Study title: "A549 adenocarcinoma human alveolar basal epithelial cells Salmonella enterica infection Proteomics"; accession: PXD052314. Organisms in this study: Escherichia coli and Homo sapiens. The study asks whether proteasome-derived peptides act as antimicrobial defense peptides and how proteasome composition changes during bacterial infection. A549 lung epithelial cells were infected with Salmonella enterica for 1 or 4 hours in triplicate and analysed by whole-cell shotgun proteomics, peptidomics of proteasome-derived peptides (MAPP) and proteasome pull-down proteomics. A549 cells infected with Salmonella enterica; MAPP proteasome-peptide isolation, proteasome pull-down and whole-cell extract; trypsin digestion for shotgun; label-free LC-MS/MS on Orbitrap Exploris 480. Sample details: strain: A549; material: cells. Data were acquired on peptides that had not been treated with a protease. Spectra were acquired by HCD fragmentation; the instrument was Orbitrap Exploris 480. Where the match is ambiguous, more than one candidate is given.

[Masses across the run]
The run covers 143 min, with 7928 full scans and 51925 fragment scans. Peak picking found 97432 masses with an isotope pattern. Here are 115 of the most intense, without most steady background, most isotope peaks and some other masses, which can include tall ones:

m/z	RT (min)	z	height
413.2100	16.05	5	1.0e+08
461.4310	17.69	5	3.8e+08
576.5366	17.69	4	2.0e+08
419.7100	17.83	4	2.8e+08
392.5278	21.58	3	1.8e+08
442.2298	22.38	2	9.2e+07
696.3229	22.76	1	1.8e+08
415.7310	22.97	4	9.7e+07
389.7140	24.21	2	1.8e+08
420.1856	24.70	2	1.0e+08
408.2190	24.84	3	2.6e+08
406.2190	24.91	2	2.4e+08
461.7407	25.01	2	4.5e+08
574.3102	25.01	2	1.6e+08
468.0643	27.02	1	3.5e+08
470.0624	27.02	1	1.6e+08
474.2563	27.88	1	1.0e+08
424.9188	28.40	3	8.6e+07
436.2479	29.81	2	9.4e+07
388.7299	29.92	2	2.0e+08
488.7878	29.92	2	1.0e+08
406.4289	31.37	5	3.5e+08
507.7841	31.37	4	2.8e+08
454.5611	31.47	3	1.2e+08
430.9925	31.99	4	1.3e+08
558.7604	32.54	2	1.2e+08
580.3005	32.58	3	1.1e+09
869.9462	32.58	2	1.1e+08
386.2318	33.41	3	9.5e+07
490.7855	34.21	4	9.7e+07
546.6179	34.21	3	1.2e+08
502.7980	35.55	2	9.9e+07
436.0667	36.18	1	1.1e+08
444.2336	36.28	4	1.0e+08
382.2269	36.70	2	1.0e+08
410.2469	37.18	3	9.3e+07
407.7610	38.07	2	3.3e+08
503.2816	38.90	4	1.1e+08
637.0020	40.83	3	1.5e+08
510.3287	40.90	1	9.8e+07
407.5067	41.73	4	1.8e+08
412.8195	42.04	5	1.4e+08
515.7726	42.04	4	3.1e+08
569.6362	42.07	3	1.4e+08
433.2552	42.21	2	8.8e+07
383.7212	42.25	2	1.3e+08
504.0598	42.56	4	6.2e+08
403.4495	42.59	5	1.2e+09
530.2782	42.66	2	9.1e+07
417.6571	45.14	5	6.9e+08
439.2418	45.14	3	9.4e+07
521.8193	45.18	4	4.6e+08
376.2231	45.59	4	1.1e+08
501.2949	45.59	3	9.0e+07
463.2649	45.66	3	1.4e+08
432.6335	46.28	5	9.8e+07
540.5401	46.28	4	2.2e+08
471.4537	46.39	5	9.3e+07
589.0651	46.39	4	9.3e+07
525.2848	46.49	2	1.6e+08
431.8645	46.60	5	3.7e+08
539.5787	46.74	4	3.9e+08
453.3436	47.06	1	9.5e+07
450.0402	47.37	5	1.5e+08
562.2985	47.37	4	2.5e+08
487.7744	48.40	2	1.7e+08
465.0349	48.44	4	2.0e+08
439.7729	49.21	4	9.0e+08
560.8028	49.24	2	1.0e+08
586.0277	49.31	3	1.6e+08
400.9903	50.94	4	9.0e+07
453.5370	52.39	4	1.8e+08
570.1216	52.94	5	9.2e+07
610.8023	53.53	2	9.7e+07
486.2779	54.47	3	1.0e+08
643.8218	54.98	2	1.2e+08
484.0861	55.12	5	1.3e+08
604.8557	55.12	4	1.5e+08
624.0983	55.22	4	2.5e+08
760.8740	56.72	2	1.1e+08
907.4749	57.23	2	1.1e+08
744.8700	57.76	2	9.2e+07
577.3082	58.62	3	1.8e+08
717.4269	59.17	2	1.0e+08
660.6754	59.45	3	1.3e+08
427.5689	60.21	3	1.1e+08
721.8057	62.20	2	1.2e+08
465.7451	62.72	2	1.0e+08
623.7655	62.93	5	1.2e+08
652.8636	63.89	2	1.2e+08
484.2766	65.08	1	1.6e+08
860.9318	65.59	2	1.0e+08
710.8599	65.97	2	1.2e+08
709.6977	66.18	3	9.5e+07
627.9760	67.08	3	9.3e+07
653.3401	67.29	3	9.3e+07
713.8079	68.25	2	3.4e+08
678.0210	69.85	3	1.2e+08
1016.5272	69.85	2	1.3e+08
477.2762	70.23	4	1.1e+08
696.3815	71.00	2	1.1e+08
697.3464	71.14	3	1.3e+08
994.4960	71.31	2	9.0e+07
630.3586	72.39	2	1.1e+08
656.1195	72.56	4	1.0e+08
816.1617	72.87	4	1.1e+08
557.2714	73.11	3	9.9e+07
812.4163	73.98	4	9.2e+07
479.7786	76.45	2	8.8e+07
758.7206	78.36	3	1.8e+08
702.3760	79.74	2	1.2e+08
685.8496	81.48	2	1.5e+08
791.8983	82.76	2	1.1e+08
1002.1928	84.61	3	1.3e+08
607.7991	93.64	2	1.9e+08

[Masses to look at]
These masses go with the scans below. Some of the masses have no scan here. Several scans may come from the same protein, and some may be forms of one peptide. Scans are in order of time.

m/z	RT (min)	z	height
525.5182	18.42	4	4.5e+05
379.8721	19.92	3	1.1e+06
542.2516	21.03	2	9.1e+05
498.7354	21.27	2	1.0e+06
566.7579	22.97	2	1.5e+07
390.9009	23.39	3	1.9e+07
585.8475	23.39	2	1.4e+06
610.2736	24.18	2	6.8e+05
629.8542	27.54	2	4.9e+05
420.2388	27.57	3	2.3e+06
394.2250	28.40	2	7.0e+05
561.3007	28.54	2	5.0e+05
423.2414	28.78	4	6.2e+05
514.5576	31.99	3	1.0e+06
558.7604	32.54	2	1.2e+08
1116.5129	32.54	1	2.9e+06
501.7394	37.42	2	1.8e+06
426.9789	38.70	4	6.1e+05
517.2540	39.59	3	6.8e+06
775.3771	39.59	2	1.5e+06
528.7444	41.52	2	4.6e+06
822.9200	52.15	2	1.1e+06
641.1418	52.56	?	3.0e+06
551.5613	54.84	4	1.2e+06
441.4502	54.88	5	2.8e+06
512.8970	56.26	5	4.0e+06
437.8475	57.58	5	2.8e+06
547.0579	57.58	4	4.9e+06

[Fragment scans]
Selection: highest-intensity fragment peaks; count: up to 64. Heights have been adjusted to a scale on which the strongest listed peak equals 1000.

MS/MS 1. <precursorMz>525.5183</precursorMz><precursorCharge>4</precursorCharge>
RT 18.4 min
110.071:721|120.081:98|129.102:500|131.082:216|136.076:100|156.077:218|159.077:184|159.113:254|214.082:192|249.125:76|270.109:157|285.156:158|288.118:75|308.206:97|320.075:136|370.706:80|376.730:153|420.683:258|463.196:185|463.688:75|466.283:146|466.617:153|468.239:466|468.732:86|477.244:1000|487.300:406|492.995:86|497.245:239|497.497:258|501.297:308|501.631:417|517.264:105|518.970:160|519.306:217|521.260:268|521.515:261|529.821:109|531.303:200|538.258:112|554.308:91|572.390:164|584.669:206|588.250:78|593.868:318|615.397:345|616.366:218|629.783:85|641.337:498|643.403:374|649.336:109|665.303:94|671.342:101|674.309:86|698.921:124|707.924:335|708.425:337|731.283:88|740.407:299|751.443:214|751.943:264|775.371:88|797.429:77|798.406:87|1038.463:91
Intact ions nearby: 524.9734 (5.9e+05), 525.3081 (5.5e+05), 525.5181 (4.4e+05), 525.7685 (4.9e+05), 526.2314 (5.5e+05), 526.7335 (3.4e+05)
Rank 1: no peptide assigned

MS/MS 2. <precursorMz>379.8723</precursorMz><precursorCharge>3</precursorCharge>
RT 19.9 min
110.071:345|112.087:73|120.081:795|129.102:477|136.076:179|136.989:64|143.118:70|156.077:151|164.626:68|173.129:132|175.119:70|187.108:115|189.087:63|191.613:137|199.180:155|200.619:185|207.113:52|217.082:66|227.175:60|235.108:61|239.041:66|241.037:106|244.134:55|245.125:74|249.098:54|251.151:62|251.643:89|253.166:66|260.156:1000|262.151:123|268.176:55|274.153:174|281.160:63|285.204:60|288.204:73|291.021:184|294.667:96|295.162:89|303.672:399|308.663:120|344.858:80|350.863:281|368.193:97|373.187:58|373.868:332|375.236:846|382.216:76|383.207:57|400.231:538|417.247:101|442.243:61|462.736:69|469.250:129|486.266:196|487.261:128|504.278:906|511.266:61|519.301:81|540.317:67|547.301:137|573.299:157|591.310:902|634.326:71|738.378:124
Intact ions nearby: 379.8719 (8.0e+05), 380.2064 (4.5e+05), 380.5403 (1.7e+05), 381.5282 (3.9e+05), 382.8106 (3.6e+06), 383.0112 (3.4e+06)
Rank 1: RKDFSELRS
Conf.: 99%
From: Protein FAM50A (FAM50A, Q14320)
Interpreted peaks:
m/z 262.15: y2+
m/z 375.24: y3+
m/z 504.28: y4+
m/z 591.31: y5+
m/z 738.38: y6+
m/z 285.20: b2+
m/z 400.23: b3+
m/z 200.62: b3++
m/z 547.30: b4+
m/z 274.15: b4++
m/z 634.33: b5+
m/z 245.13: y2-NH3+
m/z 486.27: y4-H2O+
m/z 573.30: y5-H2O+
m/z 268.18: b2-NH3+
m/z 382.22: b3-H2O+
m/z 383.21: b3-NH3+
m/z 191.61: b3-H2O++
m/z 308.66: b5-H2O++
m/z 373.19: b6-H2O++
m/z 519.30: a4+
m/z 373.87: prec-H2O+++
m/z 189.09: internal-SE-CO
m/z 207.11: internal-FS-CO
m/z 217.08: internal-SE
m/z 235.11: internal-FS
m/z 112.09: immonium R-NH3
m/z 120.08: immonium F

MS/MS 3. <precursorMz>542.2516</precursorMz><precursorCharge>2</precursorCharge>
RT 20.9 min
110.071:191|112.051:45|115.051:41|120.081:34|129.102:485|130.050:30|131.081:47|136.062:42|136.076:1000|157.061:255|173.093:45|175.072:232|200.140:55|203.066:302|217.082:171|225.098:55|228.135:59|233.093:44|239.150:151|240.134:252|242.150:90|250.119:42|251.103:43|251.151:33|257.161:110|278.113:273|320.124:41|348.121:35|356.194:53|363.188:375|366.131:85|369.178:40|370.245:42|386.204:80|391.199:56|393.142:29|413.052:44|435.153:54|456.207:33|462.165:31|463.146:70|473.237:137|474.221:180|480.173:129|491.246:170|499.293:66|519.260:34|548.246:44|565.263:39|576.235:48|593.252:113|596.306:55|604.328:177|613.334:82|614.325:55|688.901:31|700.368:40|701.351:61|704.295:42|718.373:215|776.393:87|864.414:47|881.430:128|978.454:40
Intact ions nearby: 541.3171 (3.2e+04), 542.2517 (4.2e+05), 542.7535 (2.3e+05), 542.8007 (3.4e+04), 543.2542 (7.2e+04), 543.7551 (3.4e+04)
Rank 1: SDYNIQKES
Conf.: 99%
From: Ubiquitin-ribosomal protein eL40 fusion protein (UBA52, P62987) (or a close relative)
Interpreted peaks:
m/z 363.19: y3+
m/z 491.25: y4+
m/z 604.33: y5+
m/z 718.37: y6+
m/z 881.43: y7+
m/z 203.07: b2+
m/z 366.13: b3+
m/z 480.17: b4+
m/z 593.25: b5+
m/z 978.45: b8+
m/z 217.08: y2-H2O+
m/z 473.24: y4-H2O+
m/z 474.22: y4-NH3+
m/z 700.37: y6-H2O+
m/z 701.35: y6-NH3+
m/z 864.41: y7-NH3+
m/z 348.12: b3-H2O+
m/z 462.17: b4-H2O+
m/z 463.15: b4-NH3+
m/z 576.24: b5-NH3+
m/z 704.30: b6-NH3+
m/z 175.07: a2+
m/z 565.26: a5+
m/z 200.14: internal-NI-CO
m/z 228.14: internal-NI
m/z 242.15: internal-IQ
m/z 250.12: internal-YN-CO
m/z 257.16: internal-QK
m/z 278.11: internal-YN
m/z 356.19: internal-NIQ
m/z 370.25: internal-IQK
m/z 386.20: internal-QKE
m/z 391.20: internal-YNI
m/z 393.14: internal-DYN
m/z 519.26: internal-YNIQ
m/z 136.08: immonium Y

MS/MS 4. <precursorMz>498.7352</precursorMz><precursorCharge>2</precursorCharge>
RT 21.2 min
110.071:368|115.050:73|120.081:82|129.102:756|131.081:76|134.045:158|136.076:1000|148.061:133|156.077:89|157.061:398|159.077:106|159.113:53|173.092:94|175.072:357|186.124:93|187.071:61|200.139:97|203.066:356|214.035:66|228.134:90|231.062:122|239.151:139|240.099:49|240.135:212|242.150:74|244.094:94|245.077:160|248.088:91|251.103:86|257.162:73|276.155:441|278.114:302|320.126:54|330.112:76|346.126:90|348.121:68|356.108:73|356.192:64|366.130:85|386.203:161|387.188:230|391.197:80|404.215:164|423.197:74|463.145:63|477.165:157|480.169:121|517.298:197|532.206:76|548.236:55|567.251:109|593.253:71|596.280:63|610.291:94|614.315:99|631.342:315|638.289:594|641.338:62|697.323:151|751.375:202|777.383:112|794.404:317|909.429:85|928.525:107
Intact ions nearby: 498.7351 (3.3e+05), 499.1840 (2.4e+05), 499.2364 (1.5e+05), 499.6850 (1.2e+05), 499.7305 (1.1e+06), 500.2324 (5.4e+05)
Relative to scan 3, the neutral mass is about 87.03 Da lighter. Shared peaks include scan 3's b2+, b3+, b4+ and b5+. Shifted by that mass: that scan's y3+ to 276.16 (y2+ here), y4+ to 404.22 (y3+ here), y5+ to 517.30 (y4+ here), y6+ to 631.34 (y5+ here), y7+ to 794.40 (y6+ here).
Rank 1: SDYNIQKE
Conf.: 99%
From: Ubiquitin-ribosomal protein eL40 fusion protein (UBA52, P62987) (or a close relative)
Interpreted peaks:
m/z 148.06: y1+
m/z 276.16: y2+
m/z 404.22: y3+
m/z 517.30: y4+
m/z 631.34: y5+
m/z 794.40: y6+
m/z 909.43: y7+
m/z 203.07: b2+
m/z 366.13: b3+
m/z 480.17: b4+
m/z 593.25: b5+
m/z 386.20: y3-H2O+
m/z 387.19: y3-NH3+
m/z 614.32: y5-NH3+
m/z 777.38: y6-NH3+
m/z 348.12: b3-H2O+
m/z 463.15: b4-NH3+
m/z 175.07: a2+
m/z 200.14: internal-NI-CO
m/z 228.13: internal-NI
m/z 242.15: internal-IQ
m/z 257.16: internal-QK
m/z 278.11: internal-YN
m/z 356.19: internal-NIQ
m/z 391.20: internal-YNI
m/z 136.08: immonium Y
Further peaks fit a co-eluting peptide: DAVHSGALND/2 at m/z 499.73, with y1+ 134.05, b2+ 187.07, y2+ 248.09, b4+ 423.20, b6+ 567.25, b7+ 638.29, b8+ 751.38

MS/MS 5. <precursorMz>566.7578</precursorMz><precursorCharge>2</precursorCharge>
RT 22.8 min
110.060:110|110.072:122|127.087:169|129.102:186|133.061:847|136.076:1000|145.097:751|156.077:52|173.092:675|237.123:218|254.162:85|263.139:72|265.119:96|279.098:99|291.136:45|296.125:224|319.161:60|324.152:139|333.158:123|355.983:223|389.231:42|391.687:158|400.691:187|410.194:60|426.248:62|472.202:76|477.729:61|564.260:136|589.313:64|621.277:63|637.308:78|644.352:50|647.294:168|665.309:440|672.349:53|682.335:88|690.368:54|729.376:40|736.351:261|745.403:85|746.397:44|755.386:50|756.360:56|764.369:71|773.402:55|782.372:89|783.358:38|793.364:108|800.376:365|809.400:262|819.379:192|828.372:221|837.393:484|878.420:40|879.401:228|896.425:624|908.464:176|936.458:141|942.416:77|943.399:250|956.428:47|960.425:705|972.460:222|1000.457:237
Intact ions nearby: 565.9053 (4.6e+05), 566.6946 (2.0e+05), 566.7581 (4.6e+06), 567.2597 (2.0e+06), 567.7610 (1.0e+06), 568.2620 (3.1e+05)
Rank 1: ATPRYM(+15.99)TYN
Conf.: 99%
From: 26S proteasome regulatory subunit 7 (PSMC2, P35998)
Interpreted peaks:
m/z 133.06: y1+
m/z 296.13: y2+
m/z 960.43: y7+
m/z 173.09: b2+
m/z 426.25: b4+
m/z 589.31: b5+
m/z 736.35: b6+
m/z 837.39: b7+
m/z 1000.46: b8+
m/z 279.10: y2-NH3+
m/z 896.43: y7-CH4SO+
m/z 942.42: y7-H2O+
m/z 943.40: y7-NH3+
m/z 472.20: y7-NH3++
m/z 672.35: b6-CH4SO+
m/z 819.38: b7-H2O+
m/z 410.19: b7-H2O++
m/z 936.46: b8-CH4SO+
m/z 145.10: a2+
m/z 809.40: a7+
m/z 972.46: a8+
m/z 237.12: internal-TY-CO
m/z 254.16: internal-PR
m/z 265.12: internal-TY
m/z 564.26: internal-PRYM(+15.99)
m/z 665.31: internal-PRYM(+15.99)T
m/z 828.37: internal-PRYM(+15.99)TY
m/z 136.08: immonium Y

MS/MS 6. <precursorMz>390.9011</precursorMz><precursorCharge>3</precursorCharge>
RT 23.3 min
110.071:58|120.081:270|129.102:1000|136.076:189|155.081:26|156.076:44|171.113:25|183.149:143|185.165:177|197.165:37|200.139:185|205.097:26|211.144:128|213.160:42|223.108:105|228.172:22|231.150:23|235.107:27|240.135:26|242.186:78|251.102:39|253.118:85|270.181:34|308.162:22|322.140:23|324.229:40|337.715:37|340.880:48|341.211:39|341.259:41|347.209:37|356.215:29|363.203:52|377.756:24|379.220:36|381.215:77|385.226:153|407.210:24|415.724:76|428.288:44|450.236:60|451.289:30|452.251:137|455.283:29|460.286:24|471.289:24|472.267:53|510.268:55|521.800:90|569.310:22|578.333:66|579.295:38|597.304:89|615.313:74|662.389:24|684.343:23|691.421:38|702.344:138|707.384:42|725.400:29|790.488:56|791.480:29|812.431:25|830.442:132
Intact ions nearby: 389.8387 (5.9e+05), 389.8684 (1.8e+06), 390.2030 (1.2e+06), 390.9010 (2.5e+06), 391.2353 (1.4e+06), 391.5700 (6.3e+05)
Rank 1: KVIKSYAKFS
Conf.: 99%
From: 26S proteasome regulatory subunit 7 (PSMC2, P35998)
Interpreted peaks:
m/z 253.12: y2+
m/z 381.22: y3+
m/z 452.25: y4+
m/z 615.31: y5+
m/z 308.16: y5++
m/z 702.34: y6+
m/z 830.44: y7+
m/z 415.72: y7++
m/z 472.27: y8++
m/z 521.80: y9++
m/z 228.17: b2+
m/z 341.26: b3+
m/z 790.49: b7+
m/z 235.11: y2-H2O+
m/z 363.20: y3-H2O+
m/z 597.30: y5-H2O+
m/z 684.34: y6-H2O+
m/z 812.43: y7-H2O+
m/z 407.21: y7-NH3++
m/z 211.14: b2-NH3+
m/z 324.23: b3-NH3+
m/z 270.18: b5-NH3++
m/z 385.23: prec-NH3+++
m/z 185.17: internal-VI-CO
m/z 200.14: internal-AK
m/z 213.16: internal-VI
m/z 223.11: internal-SY-CO
m/z 242.19: internal-IK
m/z 251.10: internal-SY
m/z 322.14: internal-SYA
m/z 347.21: internal-AKF
m/z 428.29: internal-VIKS
m/z 450.24: internal-KSYA
m/z 510.27: internal-YAKF
m/z 120.08: immonium F
m/z 136.08: immonium Y

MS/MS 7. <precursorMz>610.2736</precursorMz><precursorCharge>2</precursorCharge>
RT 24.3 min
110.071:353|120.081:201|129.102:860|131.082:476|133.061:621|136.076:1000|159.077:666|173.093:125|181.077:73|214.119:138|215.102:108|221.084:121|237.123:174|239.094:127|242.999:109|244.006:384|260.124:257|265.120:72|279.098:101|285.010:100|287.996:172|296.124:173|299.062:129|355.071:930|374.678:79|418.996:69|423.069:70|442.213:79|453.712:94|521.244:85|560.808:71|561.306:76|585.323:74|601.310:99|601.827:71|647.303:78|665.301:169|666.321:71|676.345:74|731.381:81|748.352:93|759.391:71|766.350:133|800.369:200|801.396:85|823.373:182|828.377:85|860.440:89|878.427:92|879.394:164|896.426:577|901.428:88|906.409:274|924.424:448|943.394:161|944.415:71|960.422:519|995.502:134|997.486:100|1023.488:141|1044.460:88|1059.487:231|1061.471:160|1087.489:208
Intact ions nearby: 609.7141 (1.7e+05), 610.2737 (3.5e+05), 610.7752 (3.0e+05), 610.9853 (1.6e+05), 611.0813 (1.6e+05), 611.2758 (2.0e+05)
Against scan 5, the neutral mass is about 87.03 Da heavier. The peaks in common include scan 5's y1+, y2+ and y7+. Moved by the same mass: scan 5's b2+ to 260.12 (b3+ here), b5+ to 676.35 (b6+ here), b6+ to 823.37 (b7+ here), b7+ to 924.42 (b8+ here), b8+ to 1087.49 (b9+ here).
Rank 1: SATPRYM(+15.99)TYN
Conf.: 99%
From: 26S proteasome regulatory subunit 7 (PSMC2, P35998)
Interpreted peaks:
m/z 133.06: y1+
m/z 296.12: y2+
m/z 960.42: y7+
m/z 1061.47: y8+
m/z 159.08: b2+
m/z 260.12: b3+
m/z 676.35: b6+
m/z 823.37: b7+
m/z 924.42: b8+
m/z 1087.49: b9+
m/z 279.10: y2-NH3+
m/z 943.39: y7-NH3+
m/z 906.41: b8-H2O+
m/z 453.71: b8-H2O++
m/z 1023.49: b9-CH4SO+
m/z 131.08: a2+
m/z 896.43: a8+
m/z 1059.49: a9+
m/z 173.09: internal-AT
m/z 237.12: internal-TY-CO
m/z 265.12: internal-TY
m/z 828.38: internal-PRYM(+15.99)TY
m/z 136.08: immonium Y

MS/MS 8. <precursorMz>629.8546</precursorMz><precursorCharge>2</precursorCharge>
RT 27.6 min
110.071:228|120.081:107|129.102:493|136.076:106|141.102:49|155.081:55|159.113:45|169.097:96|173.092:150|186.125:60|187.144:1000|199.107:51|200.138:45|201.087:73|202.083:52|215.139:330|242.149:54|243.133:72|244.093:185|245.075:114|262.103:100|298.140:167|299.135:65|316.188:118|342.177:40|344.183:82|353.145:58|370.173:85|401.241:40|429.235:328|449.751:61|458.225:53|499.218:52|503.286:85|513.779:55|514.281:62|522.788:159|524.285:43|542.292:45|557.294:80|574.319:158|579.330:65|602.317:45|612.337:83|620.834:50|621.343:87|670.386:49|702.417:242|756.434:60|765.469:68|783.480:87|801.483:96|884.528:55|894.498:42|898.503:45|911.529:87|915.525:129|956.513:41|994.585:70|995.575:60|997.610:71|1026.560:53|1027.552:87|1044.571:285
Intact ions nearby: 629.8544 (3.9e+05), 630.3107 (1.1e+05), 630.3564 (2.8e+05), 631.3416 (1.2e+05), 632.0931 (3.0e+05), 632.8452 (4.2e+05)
Rank 1: TIENVKAKIQD
Conf.: 99%
From: Ubiquitin-ribosomal protein eL40 fusion protein (UBA52, P62987) (or a close relative)
Interpreted peaks:
m/z 262.10: y2+
m/z 503.29: y4+
m/z 574.32: y5+
m/z 702.42: y6+
m/z 801.48: y7+
m/z 401.24: y7++
m/z 915.53: y8+
m/z 1044.57: y9+
m/z 522.79: y9++
m/z 579.33: y10++
m/z 215.14: b2+
m/z 344.18: b3+
m/z 458.23: b4+
m/z 557.29: b5+
m/z 756.43: b7+
m/z 884.53: b8+
m/z 997.61: b9+
m/z 244.09: y2-H2O+
m/z 245.08: y2-NH3+
m/z 783.48: y7-H2O+
m/z 898.50: y8-NH3+
m/z 449.75: y8-NH3++
m/z 1026.56: y9-H2O+
m/z 1027.55: y9-NH3+
m/z 513.78: y9-H2O++
m/z 514.28: y9-NH3++
m/z 187.14: a2+
m/z 316.19: a3+
m/z 621.34: prec-NH3++
m/z 200.14: internal-KA
m/z 242.15: internal-IQ
m/z 243.13: internal-IE

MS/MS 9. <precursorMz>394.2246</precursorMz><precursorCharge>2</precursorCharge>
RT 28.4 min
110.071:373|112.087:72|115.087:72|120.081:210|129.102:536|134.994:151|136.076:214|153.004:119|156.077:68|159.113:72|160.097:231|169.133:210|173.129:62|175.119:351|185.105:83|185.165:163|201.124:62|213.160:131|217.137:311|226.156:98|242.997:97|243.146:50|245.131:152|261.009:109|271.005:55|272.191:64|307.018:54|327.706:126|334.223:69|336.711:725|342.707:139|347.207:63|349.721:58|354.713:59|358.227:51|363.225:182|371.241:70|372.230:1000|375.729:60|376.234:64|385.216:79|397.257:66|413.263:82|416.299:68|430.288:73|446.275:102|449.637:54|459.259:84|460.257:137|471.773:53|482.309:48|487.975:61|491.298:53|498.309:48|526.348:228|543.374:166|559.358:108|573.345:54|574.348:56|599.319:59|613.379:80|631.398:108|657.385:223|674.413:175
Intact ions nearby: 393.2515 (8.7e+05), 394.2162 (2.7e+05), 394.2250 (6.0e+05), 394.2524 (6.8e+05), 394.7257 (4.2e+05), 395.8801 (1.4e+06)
Rank 1: unassigned

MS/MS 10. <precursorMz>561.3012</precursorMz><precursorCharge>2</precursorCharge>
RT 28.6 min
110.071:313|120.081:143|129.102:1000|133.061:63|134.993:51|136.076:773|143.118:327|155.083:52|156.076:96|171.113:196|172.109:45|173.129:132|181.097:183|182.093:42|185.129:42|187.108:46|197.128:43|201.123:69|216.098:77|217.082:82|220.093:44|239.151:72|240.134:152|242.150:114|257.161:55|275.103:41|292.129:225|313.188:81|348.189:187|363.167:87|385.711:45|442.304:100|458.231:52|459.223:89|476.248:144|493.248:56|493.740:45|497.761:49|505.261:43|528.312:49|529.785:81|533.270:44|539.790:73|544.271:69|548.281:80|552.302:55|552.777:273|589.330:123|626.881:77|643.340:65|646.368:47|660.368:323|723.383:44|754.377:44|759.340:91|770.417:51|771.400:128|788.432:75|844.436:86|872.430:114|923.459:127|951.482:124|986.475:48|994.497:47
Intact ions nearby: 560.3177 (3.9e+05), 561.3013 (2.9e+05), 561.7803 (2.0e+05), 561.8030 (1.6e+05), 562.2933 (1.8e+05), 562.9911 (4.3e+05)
Rank 1: AVYQALQKSN
Conf.: 99%
From: Lysophospholipase-like protein 1 (LYPLAL1, Q5VWZ2)
Interpreted peaks:
m/z 133.06: y1+
m/z 220.09: y2+
m/z 348.19: y3+
m/z 476.25: y4+
m/z 589.33: y5+
m/z 660.37: y6+
m/z 788.43: y7+
m/z 951.48: y8+
m/z 171.11: b2+
m/z 533.27: b5+
m/z 458.23: y4-H2O+
m/z 459.22: y4-NH3+
m/z 643.34: y6-NH3+
m/z 770.42: y7-H2O+
m/z 771.40: y7-NH3+
m/z 385.71: y7-H2O++
m/z 143.12: a2+
m/z 552.30: prec-H2O++
m/z 185.13: internal-AL
m/z 242.15: internal-LQ
m/z 257.16: internal-QK
m/z 292.13: internal-YQ
m/z 313.19: internal-QAL
m/z 363.17: internal-YQA
m/z 136.08: immonium Y

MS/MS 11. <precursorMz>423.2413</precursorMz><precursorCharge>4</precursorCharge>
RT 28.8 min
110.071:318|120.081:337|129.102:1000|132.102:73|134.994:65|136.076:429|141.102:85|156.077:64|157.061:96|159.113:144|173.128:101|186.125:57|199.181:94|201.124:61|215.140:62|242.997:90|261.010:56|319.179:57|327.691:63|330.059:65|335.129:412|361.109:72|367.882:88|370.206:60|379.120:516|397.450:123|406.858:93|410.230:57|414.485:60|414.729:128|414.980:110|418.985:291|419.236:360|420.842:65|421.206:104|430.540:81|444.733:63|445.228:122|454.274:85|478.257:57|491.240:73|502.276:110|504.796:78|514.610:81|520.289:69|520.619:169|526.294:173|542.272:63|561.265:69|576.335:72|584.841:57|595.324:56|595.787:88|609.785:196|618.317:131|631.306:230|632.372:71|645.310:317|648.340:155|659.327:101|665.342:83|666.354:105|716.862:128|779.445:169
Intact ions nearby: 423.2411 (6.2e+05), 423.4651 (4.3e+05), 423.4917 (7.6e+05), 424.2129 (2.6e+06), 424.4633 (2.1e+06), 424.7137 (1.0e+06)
Rank 1: KRFSYTKFSREKL
Conf.: 90%
From: Ubiquitin carboxyl-terminal hydrolase 11 (USP11, P51784)
Interpreted peaks:
m/z 132.10: y1+
m/z 632.37: y5+
m/z 779.45: y6+
m/z 454.27: y7++
m/z 504.80: y8++
m/z 520.29: b12+++
m/z 502.28: b4-NH3+
m/z 665.34: b5-NH3+
m/z 418.99: prec-NH3++++
m/z 120.08: immonium F
m/z 136.08: immonium Y
m/z 419.24: prec-NH3++++ isotope

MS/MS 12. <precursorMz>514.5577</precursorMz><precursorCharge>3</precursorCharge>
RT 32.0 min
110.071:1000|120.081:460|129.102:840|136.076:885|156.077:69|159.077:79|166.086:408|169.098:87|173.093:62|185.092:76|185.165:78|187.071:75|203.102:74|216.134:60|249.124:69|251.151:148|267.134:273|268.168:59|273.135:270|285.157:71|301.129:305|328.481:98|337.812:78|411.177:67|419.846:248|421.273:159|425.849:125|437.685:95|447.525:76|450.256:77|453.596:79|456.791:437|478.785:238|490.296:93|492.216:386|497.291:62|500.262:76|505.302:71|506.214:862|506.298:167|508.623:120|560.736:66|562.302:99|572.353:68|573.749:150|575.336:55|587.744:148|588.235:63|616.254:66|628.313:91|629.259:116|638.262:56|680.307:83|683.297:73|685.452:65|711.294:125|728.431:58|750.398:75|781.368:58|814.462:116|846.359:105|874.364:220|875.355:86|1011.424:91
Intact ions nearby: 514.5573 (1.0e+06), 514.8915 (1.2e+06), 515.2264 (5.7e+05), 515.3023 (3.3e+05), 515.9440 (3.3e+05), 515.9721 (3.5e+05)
Rank 1: HYGGMRDGHYTTF
Conf.: 99%
From: Ubiquitin carboxyl-terminal hydrolase 11 (USP11, P51784)
Interpreted peaks:
m/z 166.09: y1+
m/z 267.13: y2+
m/z 301.13: b2+
m/z 874.36: b8+
m/z 437.69: b8++
m/z 1011.42: b9+
m/z 506.21: b9++
m/z 587.74: b10++
m/z 638.26: b11++
m/z 249.12: y2-H2O+
m/z 629.26: b11-H2O++
m/z 273.14: a2+
m/z 185.09: internal-TT-H2O
m/z 203.10: internal-TT
m/z 110.07: immonium H
m/z 120.08: immonium F
m/z 136.08: immonium Y

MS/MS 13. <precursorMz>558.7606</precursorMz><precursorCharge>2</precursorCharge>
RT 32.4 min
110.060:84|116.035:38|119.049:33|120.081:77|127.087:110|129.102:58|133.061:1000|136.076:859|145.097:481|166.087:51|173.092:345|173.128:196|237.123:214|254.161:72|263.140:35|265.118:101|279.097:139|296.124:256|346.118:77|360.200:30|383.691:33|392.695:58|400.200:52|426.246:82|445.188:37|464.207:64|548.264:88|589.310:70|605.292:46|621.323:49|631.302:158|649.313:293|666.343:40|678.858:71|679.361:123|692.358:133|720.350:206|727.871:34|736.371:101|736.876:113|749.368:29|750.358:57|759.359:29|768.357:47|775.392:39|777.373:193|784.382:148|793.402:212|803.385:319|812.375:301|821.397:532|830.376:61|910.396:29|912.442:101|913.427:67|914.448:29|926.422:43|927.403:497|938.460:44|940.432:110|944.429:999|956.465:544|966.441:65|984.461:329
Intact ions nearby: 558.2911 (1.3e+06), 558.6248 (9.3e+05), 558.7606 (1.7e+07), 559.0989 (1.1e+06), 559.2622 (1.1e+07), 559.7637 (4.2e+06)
Against scan 5, the neutral mass is about 15.99 Da lighter. Recurring here: scan 5's b2+, b4+, b5+, y1+ and y2+. Shifted by that mass: scan 5's b6+ to 720.35, b7+ to 821.40, b8+ to 984.46, y7+ to 944.43.
Rank 1: ATPRYMTYN
Conf.: 99%
From: 26S proteasome regulatory subunit 7 (PSMC2, P35998)
Interpreted peaks:
m/z 133.06: y1+
m/z 296.12: y2+
m/z 944.43: y7+
m/z 173.09: b2+
m/z 426.25: b4+
m/z 589.31: b5+
m/z 720.35: b6+
m/z 821.40: b7+
m/z 984.46: b8+
m/z 116.04: y1-NH3+
m/z 279.10: y2-NH3+
m/z 926.42: y7-H2O+
m/z 927.40: y7-NH3+
m/z 464.21: y7-NH3++
m/z 803.39: b7-H2O+
m/z 145.10: a2+
m/z 692.36: a6+
m/z 793.40: a7+
m/z 956.47: a8+
m/z 237.12: internal-TY-CO
m/z 254.16: internal-PR
m/z 265.12: internal-TY
m/z 548.26: internal-PRYM
m/z 649.31: internal-PRYMT
m/z 812.38: internal-PRYMTY
m/z 136.08: immonium Y

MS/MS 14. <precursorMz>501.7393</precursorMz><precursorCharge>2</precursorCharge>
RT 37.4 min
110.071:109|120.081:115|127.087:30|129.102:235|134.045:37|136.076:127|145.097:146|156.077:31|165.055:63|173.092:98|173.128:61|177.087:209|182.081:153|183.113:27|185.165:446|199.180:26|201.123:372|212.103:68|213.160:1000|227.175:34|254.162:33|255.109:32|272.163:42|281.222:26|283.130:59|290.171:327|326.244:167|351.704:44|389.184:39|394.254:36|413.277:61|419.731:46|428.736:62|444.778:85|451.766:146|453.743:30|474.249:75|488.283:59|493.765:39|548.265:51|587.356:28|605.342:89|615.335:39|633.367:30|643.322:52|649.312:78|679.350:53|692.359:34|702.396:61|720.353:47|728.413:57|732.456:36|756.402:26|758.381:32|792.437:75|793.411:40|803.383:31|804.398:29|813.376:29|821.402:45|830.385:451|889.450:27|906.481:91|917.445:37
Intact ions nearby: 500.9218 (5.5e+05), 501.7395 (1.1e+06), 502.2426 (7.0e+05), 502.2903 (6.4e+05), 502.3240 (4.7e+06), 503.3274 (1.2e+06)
Against scan 13, the neutral mass is about 114.04 Da lighter. Shared peaks include scan 13's b2+, b6+ and b7+. Shifted by that mass: that scan's y2+ to 182.08 (y1+ here), y7+ to 830.39 (y6+ here).
Rank 1: ATPRYMTY
Conf.: 85%
From: 26S proteasome regulatory subunit 7 (PSMC2, P35998)
Interpreted peaks:
m/z 182.08: y1+
m/z 283.13: y2+
m/z 830.39: y6+
m/z 173.09: b2+
m/z 720.35: b6+
m/z 821.40: b7+
m/z 803.38: b7-H2O+
m/z 145.10: a2+
m/z 692.36: a6+
m/z 136.08: immonium Y

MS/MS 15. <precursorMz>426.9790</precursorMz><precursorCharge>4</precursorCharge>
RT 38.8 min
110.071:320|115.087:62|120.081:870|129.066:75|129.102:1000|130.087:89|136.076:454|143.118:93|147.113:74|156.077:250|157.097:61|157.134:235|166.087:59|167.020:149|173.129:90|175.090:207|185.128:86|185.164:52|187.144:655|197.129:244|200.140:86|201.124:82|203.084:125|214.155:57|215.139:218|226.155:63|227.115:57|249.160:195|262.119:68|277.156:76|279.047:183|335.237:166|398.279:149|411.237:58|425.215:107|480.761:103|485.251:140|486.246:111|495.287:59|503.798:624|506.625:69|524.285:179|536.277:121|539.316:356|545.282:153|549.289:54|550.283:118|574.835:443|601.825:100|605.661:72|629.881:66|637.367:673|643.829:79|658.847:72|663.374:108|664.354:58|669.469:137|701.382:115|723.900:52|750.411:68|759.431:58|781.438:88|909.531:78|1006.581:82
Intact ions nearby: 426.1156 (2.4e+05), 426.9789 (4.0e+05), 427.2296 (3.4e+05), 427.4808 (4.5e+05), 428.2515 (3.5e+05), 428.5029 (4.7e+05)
Rank 1: QIFNIEMKSKMKAH
Conf.: 99%
From: Clathrin heavy chain 2 (CLTCL1, P53675) (or a close relative)
Interpreted peaks:
m/z 156.08: y1+
m/z 227.12: y2+
m/z 486.25: y4+
m/z 701.38: y6+
m/z 480.76: y8++
m/z 545.28: y9++
m/z 601.83: y10++
m/z 658.85: y11++
m/z 536.28: y9-H2O++
m/z 485.25: b4-H2O+
m/z 214.16: a2+
m/z 110.07: immonium H
m/z 120.08: immonium F

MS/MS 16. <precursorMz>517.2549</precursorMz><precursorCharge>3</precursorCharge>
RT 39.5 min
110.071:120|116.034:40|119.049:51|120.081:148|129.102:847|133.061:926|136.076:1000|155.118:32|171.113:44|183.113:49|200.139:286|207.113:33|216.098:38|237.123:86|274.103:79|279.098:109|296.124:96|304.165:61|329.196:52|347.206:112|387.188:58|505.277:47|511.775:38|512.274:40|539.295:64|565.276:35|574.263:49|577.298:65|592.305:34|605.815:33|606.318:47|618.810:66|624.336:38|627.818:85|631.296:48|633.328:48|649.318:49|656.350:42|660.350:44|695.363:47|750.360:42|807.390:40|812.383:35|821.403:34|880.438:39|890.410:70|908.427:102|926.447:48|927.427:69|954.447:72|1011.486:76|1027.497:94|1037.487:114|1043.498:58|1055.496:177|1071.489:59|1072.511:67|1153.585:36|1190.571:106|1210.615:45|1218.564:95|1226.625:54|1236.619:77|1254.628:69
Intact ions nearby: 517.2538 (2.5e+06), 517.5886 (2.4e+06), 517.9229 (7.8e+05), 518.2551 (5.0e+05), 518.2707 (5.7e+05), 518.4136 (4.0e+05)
Relative to scan 13, this peptide measures about 433.24 Da heavier. Shared peaks include scan 13's y1+ and y2+. Shifted by that mass: that scan's b2+ to 606.32 (b6+ here), b6+ to 1153.59 (b10+ here), b7+ to 1254.63 (b11+ here).
Rank 1: AKFSATPRYMTYN
Conf.: 99%
From: 26S proteasome regulatory subunit 7 (PSMC2, P35998)
Interpreted peaks:
m/z 133.06: y1+
m/z 296.12: y2+
m/z 200.14: b2+
m/z 347.21: b3+
m/z 505.28: b5+
m/z 606.32: b6+
m/z 511.78: b9++
m/z 1153.59: b10+
m/z 577.30: b10++
m/z 1254.63: b11+
m/z 627.82: b11++
m/z 116.03: y1-NH3+
m/z 279.10: y2-NH3+
m/z 183.11: b2-NH3+
m/z 329.20: b3-H2O+
m/z 1236.62: b11-H2O+
m/z 618.81: b11-H2O++
m/z 120.08: immonium F
m/z 136.08: immonium Y
m/z 512.27: b9++ isotope

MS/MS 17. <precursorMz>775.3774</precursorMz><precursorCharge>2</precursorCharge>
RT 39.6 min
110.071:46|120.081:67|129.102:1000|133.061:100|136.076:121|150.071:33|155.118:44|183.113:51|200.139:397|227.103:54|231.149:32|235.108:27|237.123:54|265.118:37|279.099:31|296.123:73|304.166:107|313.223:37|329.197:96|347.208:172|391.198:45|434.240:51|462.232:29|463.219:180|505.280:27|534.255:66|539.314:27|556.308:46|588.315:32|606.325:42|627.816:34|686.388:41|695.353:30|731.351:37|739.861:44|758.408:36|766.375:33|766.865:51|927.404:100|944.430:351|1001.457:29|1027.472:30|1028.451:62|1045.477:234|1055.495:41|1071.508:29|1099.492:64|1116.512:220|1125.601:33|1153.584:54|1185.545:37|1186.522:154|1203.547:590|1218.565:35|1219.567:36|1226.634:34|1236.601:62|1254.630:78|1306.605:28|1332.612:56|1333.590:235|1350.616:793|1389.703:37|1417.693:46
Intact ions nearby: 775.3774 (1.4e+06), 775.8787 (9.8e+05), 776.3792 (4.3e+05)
The same neutral mass as scan 16, in a different charge state and at about the same time. The peaks in common include that scan's b3+, b5+, b6+, b10+, b11+, b11++, y1+ and y2+.
Rank 1: AKFSATPRYMTYN
Conf.: 99%
From: 26S proteasome regulatory subunit 7 (PSMC2, P35998)
Interpreted peaks:
m/z 133.06: y1+
m/z 296.12: y2+
m/z 944.43: y7+
m/z 1045.48: y8+
m/z 1116.51: y9+
m/z 1203.55: y10+
m/z 1350.62: y11+
m/z 739.86: y12++
m/z 200.14: b2+
m/z 347.21: b3+
m/z 434.24: b4+
m/z 505.28: b5+
m/z 606.33: b6+
m/z 1153.58: b10+
m/z 1254.63: b11+
m/z 627.82: b11++
m/z 1417.69: b12+
m/z 279.10: y2-NH3+
m/z 927.40: y7-NH3+
m/z 1027.47: y8-H2O+
m/z 1028.45: y8-NH3+
m/z 1099.49: y9-NH3+
m/z 1185.55: y10-H2O+
m/z 1186.52: y10-NH3+
m/z 1332.61: y11-H2O+
m/z 1333.59: y11-NH3+
m/z 731.35: y12-NH3++
m/z 183.11: b2-NH3+
m/z 329.20: b3-H2O+
m/z 588.32: b6-H2O+
m/z 1226.63: a11+
m/z 1389.70: a12+
m/z 766.38: prec-H2O++
m/z 766.87: prec-NH3++
m/z 235.11: internal-FS
m/z 237.12: internal-TY-CO
m/z 265.12: internal-TY
m/z 120.08: immonium F
m/z 136.08: immonium Y

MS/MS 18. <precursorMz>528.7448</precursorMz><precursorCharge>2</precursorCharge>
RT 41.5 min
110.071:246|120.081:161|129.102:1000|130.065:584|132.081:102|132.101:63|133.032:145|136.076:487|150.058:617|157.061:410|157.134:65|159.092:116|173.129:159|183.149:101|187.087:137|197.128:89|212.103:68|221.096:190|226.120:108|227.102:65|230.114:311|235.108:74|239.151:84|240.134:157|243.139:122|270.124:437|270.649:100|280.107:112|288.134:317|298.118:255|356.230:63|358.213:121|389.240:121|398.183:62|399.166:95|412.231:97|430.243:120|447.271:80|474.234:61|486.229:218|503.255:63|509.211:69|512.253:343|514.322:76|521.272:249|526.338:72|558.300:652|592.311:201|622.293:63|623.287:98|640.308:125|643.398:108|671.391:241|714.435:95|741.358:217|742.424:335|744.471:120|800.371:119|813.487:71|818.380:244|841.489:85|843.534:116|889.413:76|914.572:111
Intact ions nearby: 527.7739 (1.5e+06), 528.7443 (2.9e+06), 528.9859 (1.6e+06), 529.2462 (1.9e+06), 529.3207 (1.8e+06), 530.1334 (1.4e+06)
Rank 1: unknown
Seems to contain ions of: RTATQLAVNKIKEI/3 at m/z 528.99, with y1+ 132.10, y3+ 389.24, b4+ 430.24, b5+ 558.30, b7+ 742.42, b8+ 841.49, y7+ 843.53, y8+ 914.57

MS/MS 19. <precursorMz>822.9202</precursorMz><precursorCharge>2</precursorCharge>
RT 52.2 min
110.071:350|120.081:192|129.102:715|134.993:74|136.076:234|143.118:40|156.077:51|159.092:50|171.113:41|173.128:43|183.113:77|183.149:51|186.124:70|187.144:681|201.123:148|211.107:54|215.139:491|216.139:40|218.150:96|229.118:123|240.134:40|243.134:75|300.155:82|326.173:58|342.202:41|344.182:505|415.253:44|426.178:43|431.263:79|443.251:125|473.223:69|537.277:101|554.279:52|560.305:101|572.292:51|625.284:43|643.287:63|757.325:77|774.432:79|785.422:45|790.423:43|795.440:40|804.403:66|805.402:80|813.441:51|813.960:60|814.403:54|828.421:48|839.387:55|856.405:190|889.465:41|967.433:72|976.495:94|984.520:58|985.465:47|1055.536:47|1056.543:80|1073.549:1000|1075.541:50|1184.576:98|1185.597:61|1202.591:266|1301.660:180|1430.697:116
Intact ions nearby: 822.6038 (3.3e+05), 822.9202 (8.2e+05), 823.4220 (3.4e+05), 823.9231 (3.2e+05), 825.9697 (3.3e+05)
Rank 1: TLEVEPSDTIENVKA
Conf.: 99%
From: Ubiquitin-ribosomal protein eL40 fusion protein (UBA52, P62987) (or a close relative)
Interpreted peaks:
m/z 218.15: y2+
m/z 431.26: y4+
m/z 560.31: y5+
m/z 774.43: y7+
m/z 889.47: y8+
m/z 976.50: y9+
m/z 1073.55: y10+
m/z 537.28: y10++
m/z 1202.59: y11+
m/z 1301.66: y12+
m/z 1430.70: y13+
m/z 215.14: b2+
m/z 344.18: b3+
m/z 443.25: b4+
m/z 572.29: b5+
m/z 201.12: y2-NH3+
m/z 1055.54: y10-H2O+
m/z 1184.58: y11-H2O+
m/z 326.17: b3-H2O+
m/z 554.28: b5-H2O+
m/z 187.14: a2+
m/z 415.25: a4+
m/z 814.40: prec-NH3++
m/z 211.11: internal-EV-H2O
m/z 229.12: internal-EV
m/z 243.13: internal-LE
m/z 342.20: internal-LEV

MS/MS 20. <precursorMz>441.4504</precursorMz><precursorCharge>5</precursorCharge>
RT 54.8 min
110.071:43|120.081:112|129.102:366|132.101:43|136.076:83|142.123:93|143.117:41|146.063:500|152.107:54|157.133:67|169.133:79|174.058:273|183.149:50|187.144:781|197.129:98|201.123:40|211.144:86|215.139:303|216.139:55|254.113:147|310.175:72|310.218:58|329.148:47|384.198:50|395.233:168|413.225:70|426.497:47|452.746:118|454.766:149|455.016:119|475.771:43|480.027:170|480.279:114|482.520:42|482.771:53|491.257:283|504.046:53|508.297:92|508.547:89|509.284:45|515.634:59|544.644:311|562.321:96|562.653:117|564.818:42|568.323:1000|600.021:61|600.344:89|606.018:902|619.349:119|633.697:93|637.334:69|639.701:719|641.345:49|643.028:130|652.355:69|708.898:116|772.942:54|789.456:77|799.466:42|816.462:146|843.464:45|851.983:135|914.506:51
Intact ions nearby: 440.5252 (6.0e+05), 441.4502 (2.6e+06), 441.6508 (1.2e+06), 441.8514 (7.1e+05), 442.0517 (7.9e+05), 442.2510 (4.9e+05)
Rank 1: (+42.01)-MLTLASKLKRDDGLKGSRTA
Conf.: 99%
From: NEDD8-conjugating enzyme UBE2F (UBE2F, Q969M7)
Interpreted peaks:
m/z 491.26: y5+
m/z 619.35: y6+
m/z 789.46: y8+
m/z 395.23: y8++
m/z 452.75: y9++
m/z 652.36: y12++
m/z 708.90: y13++
m/z 772.94: y14++
m/z 515.63: y14+++
m/z 816.46: y15++
m/z 544.64: y15+++
m/z 851.98: y16++
m/z 568.32: y16+++
m/z 606.02: y17+++
m/z 639.70: y18+++
m/z 174.06: b1+
m/z 843.46: y16-NH3++
m/z 146.06: a1+
m/z 187.14: internal-LT-CO
m/z 197.13: internal-LT-H2O
m/z 215.14: internal-LT

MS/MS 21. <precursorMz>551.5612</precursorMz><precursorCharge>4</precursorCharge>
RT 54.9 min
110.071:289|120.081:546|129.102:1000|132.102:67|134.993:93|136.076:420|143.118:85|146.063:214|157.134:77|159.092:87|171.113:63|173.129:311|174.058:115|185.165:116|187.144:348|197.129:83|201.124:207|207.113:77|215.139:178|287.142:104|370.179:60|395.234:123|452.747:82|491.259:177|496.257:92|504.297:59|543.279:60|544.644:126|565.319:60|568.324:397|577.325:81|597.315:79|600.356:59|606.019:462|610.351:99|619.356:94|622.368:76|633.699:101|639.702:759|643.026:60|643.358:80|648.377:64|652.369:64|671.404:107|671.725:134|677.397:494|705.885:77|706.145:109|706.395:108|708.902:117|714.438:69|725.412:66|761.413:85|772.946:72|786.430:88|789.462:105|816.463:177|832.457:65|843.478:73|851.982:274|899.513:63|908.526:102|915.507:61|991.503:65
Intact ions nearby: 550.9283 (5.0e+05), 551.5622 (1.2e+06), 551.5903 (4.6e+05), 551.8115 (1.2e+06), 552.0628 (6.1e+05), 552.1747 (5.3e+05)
Same neutral mass as scan 20, at another charge and at about the same time. Recurring here: scan 20's y13++, y14++, y15++, y15+++, y16++, y16+++, y17+++ and y18+++.
Rank 1: (+42.01)-MLTLASKLKRDDGLKGSRTA
Conf.: 99%
From: NEDD8-conjugating enzyme UBE2F (UBE2F, Q969M7)
Interpreted peaks:
m/z 491.26: y5+
m/z 619.36: y6+
m/z 789.46: y8+
m/z 395.23: y8++
m/z 452.75: y9++
m/z 708.90: y13++
m/z 772.95: y14++
m/z 816.46: y15++
m/z 544.64: y15+++
m/z 851.98: y16++
m/z 568.32: y16+++
m/z 908.53: y17++
m/z 606.02: y17+++
m/z 639.70: y18+++
m/z 677.40: y19+++
m/z 174.06: b1+
m/z 287.14: b2+
m/z 643.36: y12-H2O++
m/z 843.48: y16-NH3++
m/z 899.51: y17-H2O++
m/z 370.18: b3-H2O+
m/z 146.06: a1+
m/z 143.12: internal-GL-CO
m/z 171.11: internal-GL
m/z 187.14: internal-LT-CO
m/z 197.13: internal-LT-H2O
m/z 215.14: internal-LT

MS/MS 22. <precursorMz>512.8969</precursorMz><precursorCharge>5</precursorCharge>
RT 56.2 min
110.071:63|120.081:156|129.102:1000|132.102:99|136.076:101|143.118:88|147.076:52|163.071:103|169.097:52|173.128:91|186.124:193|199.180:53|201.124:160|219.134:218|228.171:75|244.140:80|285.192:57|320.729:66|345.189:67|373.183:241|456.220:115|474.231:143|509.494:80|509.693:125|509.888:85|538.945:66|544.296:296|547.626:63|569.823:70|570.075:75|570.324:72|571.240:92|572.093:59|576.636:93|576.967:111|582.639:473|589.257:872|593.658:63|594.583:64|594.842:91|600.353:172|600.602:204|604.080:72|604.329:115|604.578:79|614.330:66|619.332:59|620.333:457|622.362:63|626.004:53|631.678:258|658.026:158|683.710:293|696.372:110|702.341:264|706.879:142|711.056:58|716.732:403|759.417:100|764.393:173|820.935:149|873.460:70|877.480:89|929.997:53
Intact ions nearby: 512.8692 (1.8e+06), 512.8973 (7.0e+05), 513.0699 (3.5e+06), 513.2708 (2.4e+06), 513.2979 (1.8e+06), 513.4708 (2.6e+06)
Rank 1: no reliable match

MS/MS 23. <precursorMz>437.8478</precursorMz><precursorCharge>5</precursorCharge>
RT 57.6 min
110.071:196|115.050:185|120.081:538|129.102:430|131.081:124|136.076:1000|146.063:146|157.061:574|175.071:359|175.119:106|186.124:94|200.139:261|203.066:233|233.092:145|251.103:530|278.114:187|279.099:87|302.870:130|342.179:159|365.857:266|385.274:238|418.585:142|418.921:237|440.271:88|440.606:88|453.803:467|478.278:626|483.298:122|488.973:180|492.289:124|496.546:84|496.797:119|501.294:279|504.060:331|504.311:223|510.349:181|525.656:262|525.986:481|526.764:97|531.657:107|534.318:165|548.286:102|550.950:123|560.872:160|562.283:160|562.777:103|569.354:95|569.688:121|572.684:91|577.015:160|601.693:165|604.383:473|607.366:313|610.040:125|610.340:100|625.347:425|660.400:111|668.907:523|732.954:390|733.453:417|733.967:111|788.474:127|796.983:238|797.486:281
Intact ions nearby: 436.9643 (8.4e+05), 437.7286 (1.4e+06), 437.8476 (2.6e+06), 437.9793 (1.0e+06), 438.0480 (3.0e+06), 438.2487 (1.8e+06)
Rank 1: SDYNIQKESTLHLVLRLR
Conf.: 99%
From: Ubiquitin-ribosomal protein eL40 fusion protein (UBA52, P62987) (or a close relative)
Interpreted peaks:
m/z 175.12: y1+
m/z 385.27: y6++
m/z 453.80: y7++
m/z 302.87: y7+++
m/z 510.35: y8++
m/z 560.87: y9++
m/z 604.38: y10++
m/z 668.91: y11++
m/z 732.95: y12++
m/z 488.97: y12+++
m/z 796.98: y13++
m/z 531.66: y13+++
m/z 569.35: y14+++
m/z 607.37: y15+++
m/z 203.07: b2+
m/z 788.47: y13-NH3++
m/z 175.07: a2+
m/z 110.07: immonium H
m/z 136.08: immonium Y
m/z 569.69: y14+++ isotope
m/z 733.45: y12++ isotope
m/z 797.49: y13++ isotope

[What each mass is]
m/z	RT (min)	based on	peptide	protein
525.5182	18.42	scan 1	not assigned	-
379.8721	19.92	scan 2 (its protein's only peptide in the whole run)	RKDFSELRS	FAM50A (rests on one peptide)
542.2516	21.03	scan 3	SDYNIQKES	UBA52 (or a close relative)
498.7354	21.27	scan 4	SDYNIQKE	UBA52 (or a close relative)
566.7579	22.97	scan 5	ATPRYM(+15.99)TYN	PSMC2
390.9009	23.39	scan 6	KVIKSYAKFS	PSMC2
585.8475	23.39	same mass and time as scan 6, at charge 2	KVIKSYAKFS	PSMC2
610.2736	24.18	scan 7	SATPRYM(+15.99)TYN	PSMC2
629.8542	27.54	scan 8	TIENVKAKIQD	UBA52 (or a close relative)
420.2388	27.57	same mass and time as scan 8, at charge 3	TIENVKAKIQD	UBA52 (or a close relative)
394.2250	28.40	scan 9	not assigned	-
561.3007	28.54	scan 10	AVYQALQKSN	LYPLAL1
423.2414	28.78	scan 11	KRFSYTKFSREKL	USP11
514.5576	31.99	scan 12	HYGGMRDGHYTTF	USP11
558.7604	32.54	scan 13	ATPRYMTYN	PSMC2
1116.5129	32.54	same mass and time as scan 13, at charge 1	ATPRYMTYN	PSMC2
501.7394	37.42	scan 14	ATPRYMTY	PSMC2
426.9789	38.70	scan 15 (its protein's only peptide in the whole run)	QIFNIEMKSKMKAH	CLTCL1 (or a close relative) (rests on one peptide)
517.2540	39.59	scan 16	AKFSATPRYMTYN	PSMC2
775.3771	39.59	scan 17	AKFSATPRYMTYN	PSMC2
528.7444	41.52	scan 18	not assigned	-
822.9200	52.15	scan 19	TLEVEPSDTIENVKA	UBA52 (or a close relative)
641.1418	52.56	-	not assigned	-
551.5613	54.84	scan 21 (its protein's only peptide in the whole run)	(+42.01)-MLTLASKLKRDDGLKGSRTA	UBE2F (rests on one peptide)
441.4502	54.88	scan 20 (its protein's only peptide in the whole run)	(+42.01)-MLTLASKLKRDDGLKGSRTA	UBE2F (rests on one peptide)
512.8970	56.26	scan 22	not assigned	-
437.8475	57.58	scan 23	SDYNIQKESTLHLVLRLR	UBA52 (or a close relative)
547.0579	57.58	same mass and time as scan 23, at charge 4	SDYNIQKESTLHLVLRLR	UBA52 (or a close relative)

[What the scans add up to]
- Scans 3, 4, 8, 19 and 23: 5 peptides of Ubiquitin-ribosomal protein eL40 fusion protein (UBA52, P62987). These scans cover residues 14-32 and 57-74 of its 128 residues. Each could also come from a close relative.
- Scans 5, 6, 7, 13, 14, 16 and 17: 5 peptides of 26S proteasome regulatory subunit 7 (PSMC2, P35998). These scans cover residues 415-433 of its 433 residues.
- Scans 11 and 12: 2 peptides of Ubiquitin carboxyl-terminal hydrolase 11 (USP11, P51784). These scans cover residues 829-841 and 880-892 of its 963 residues.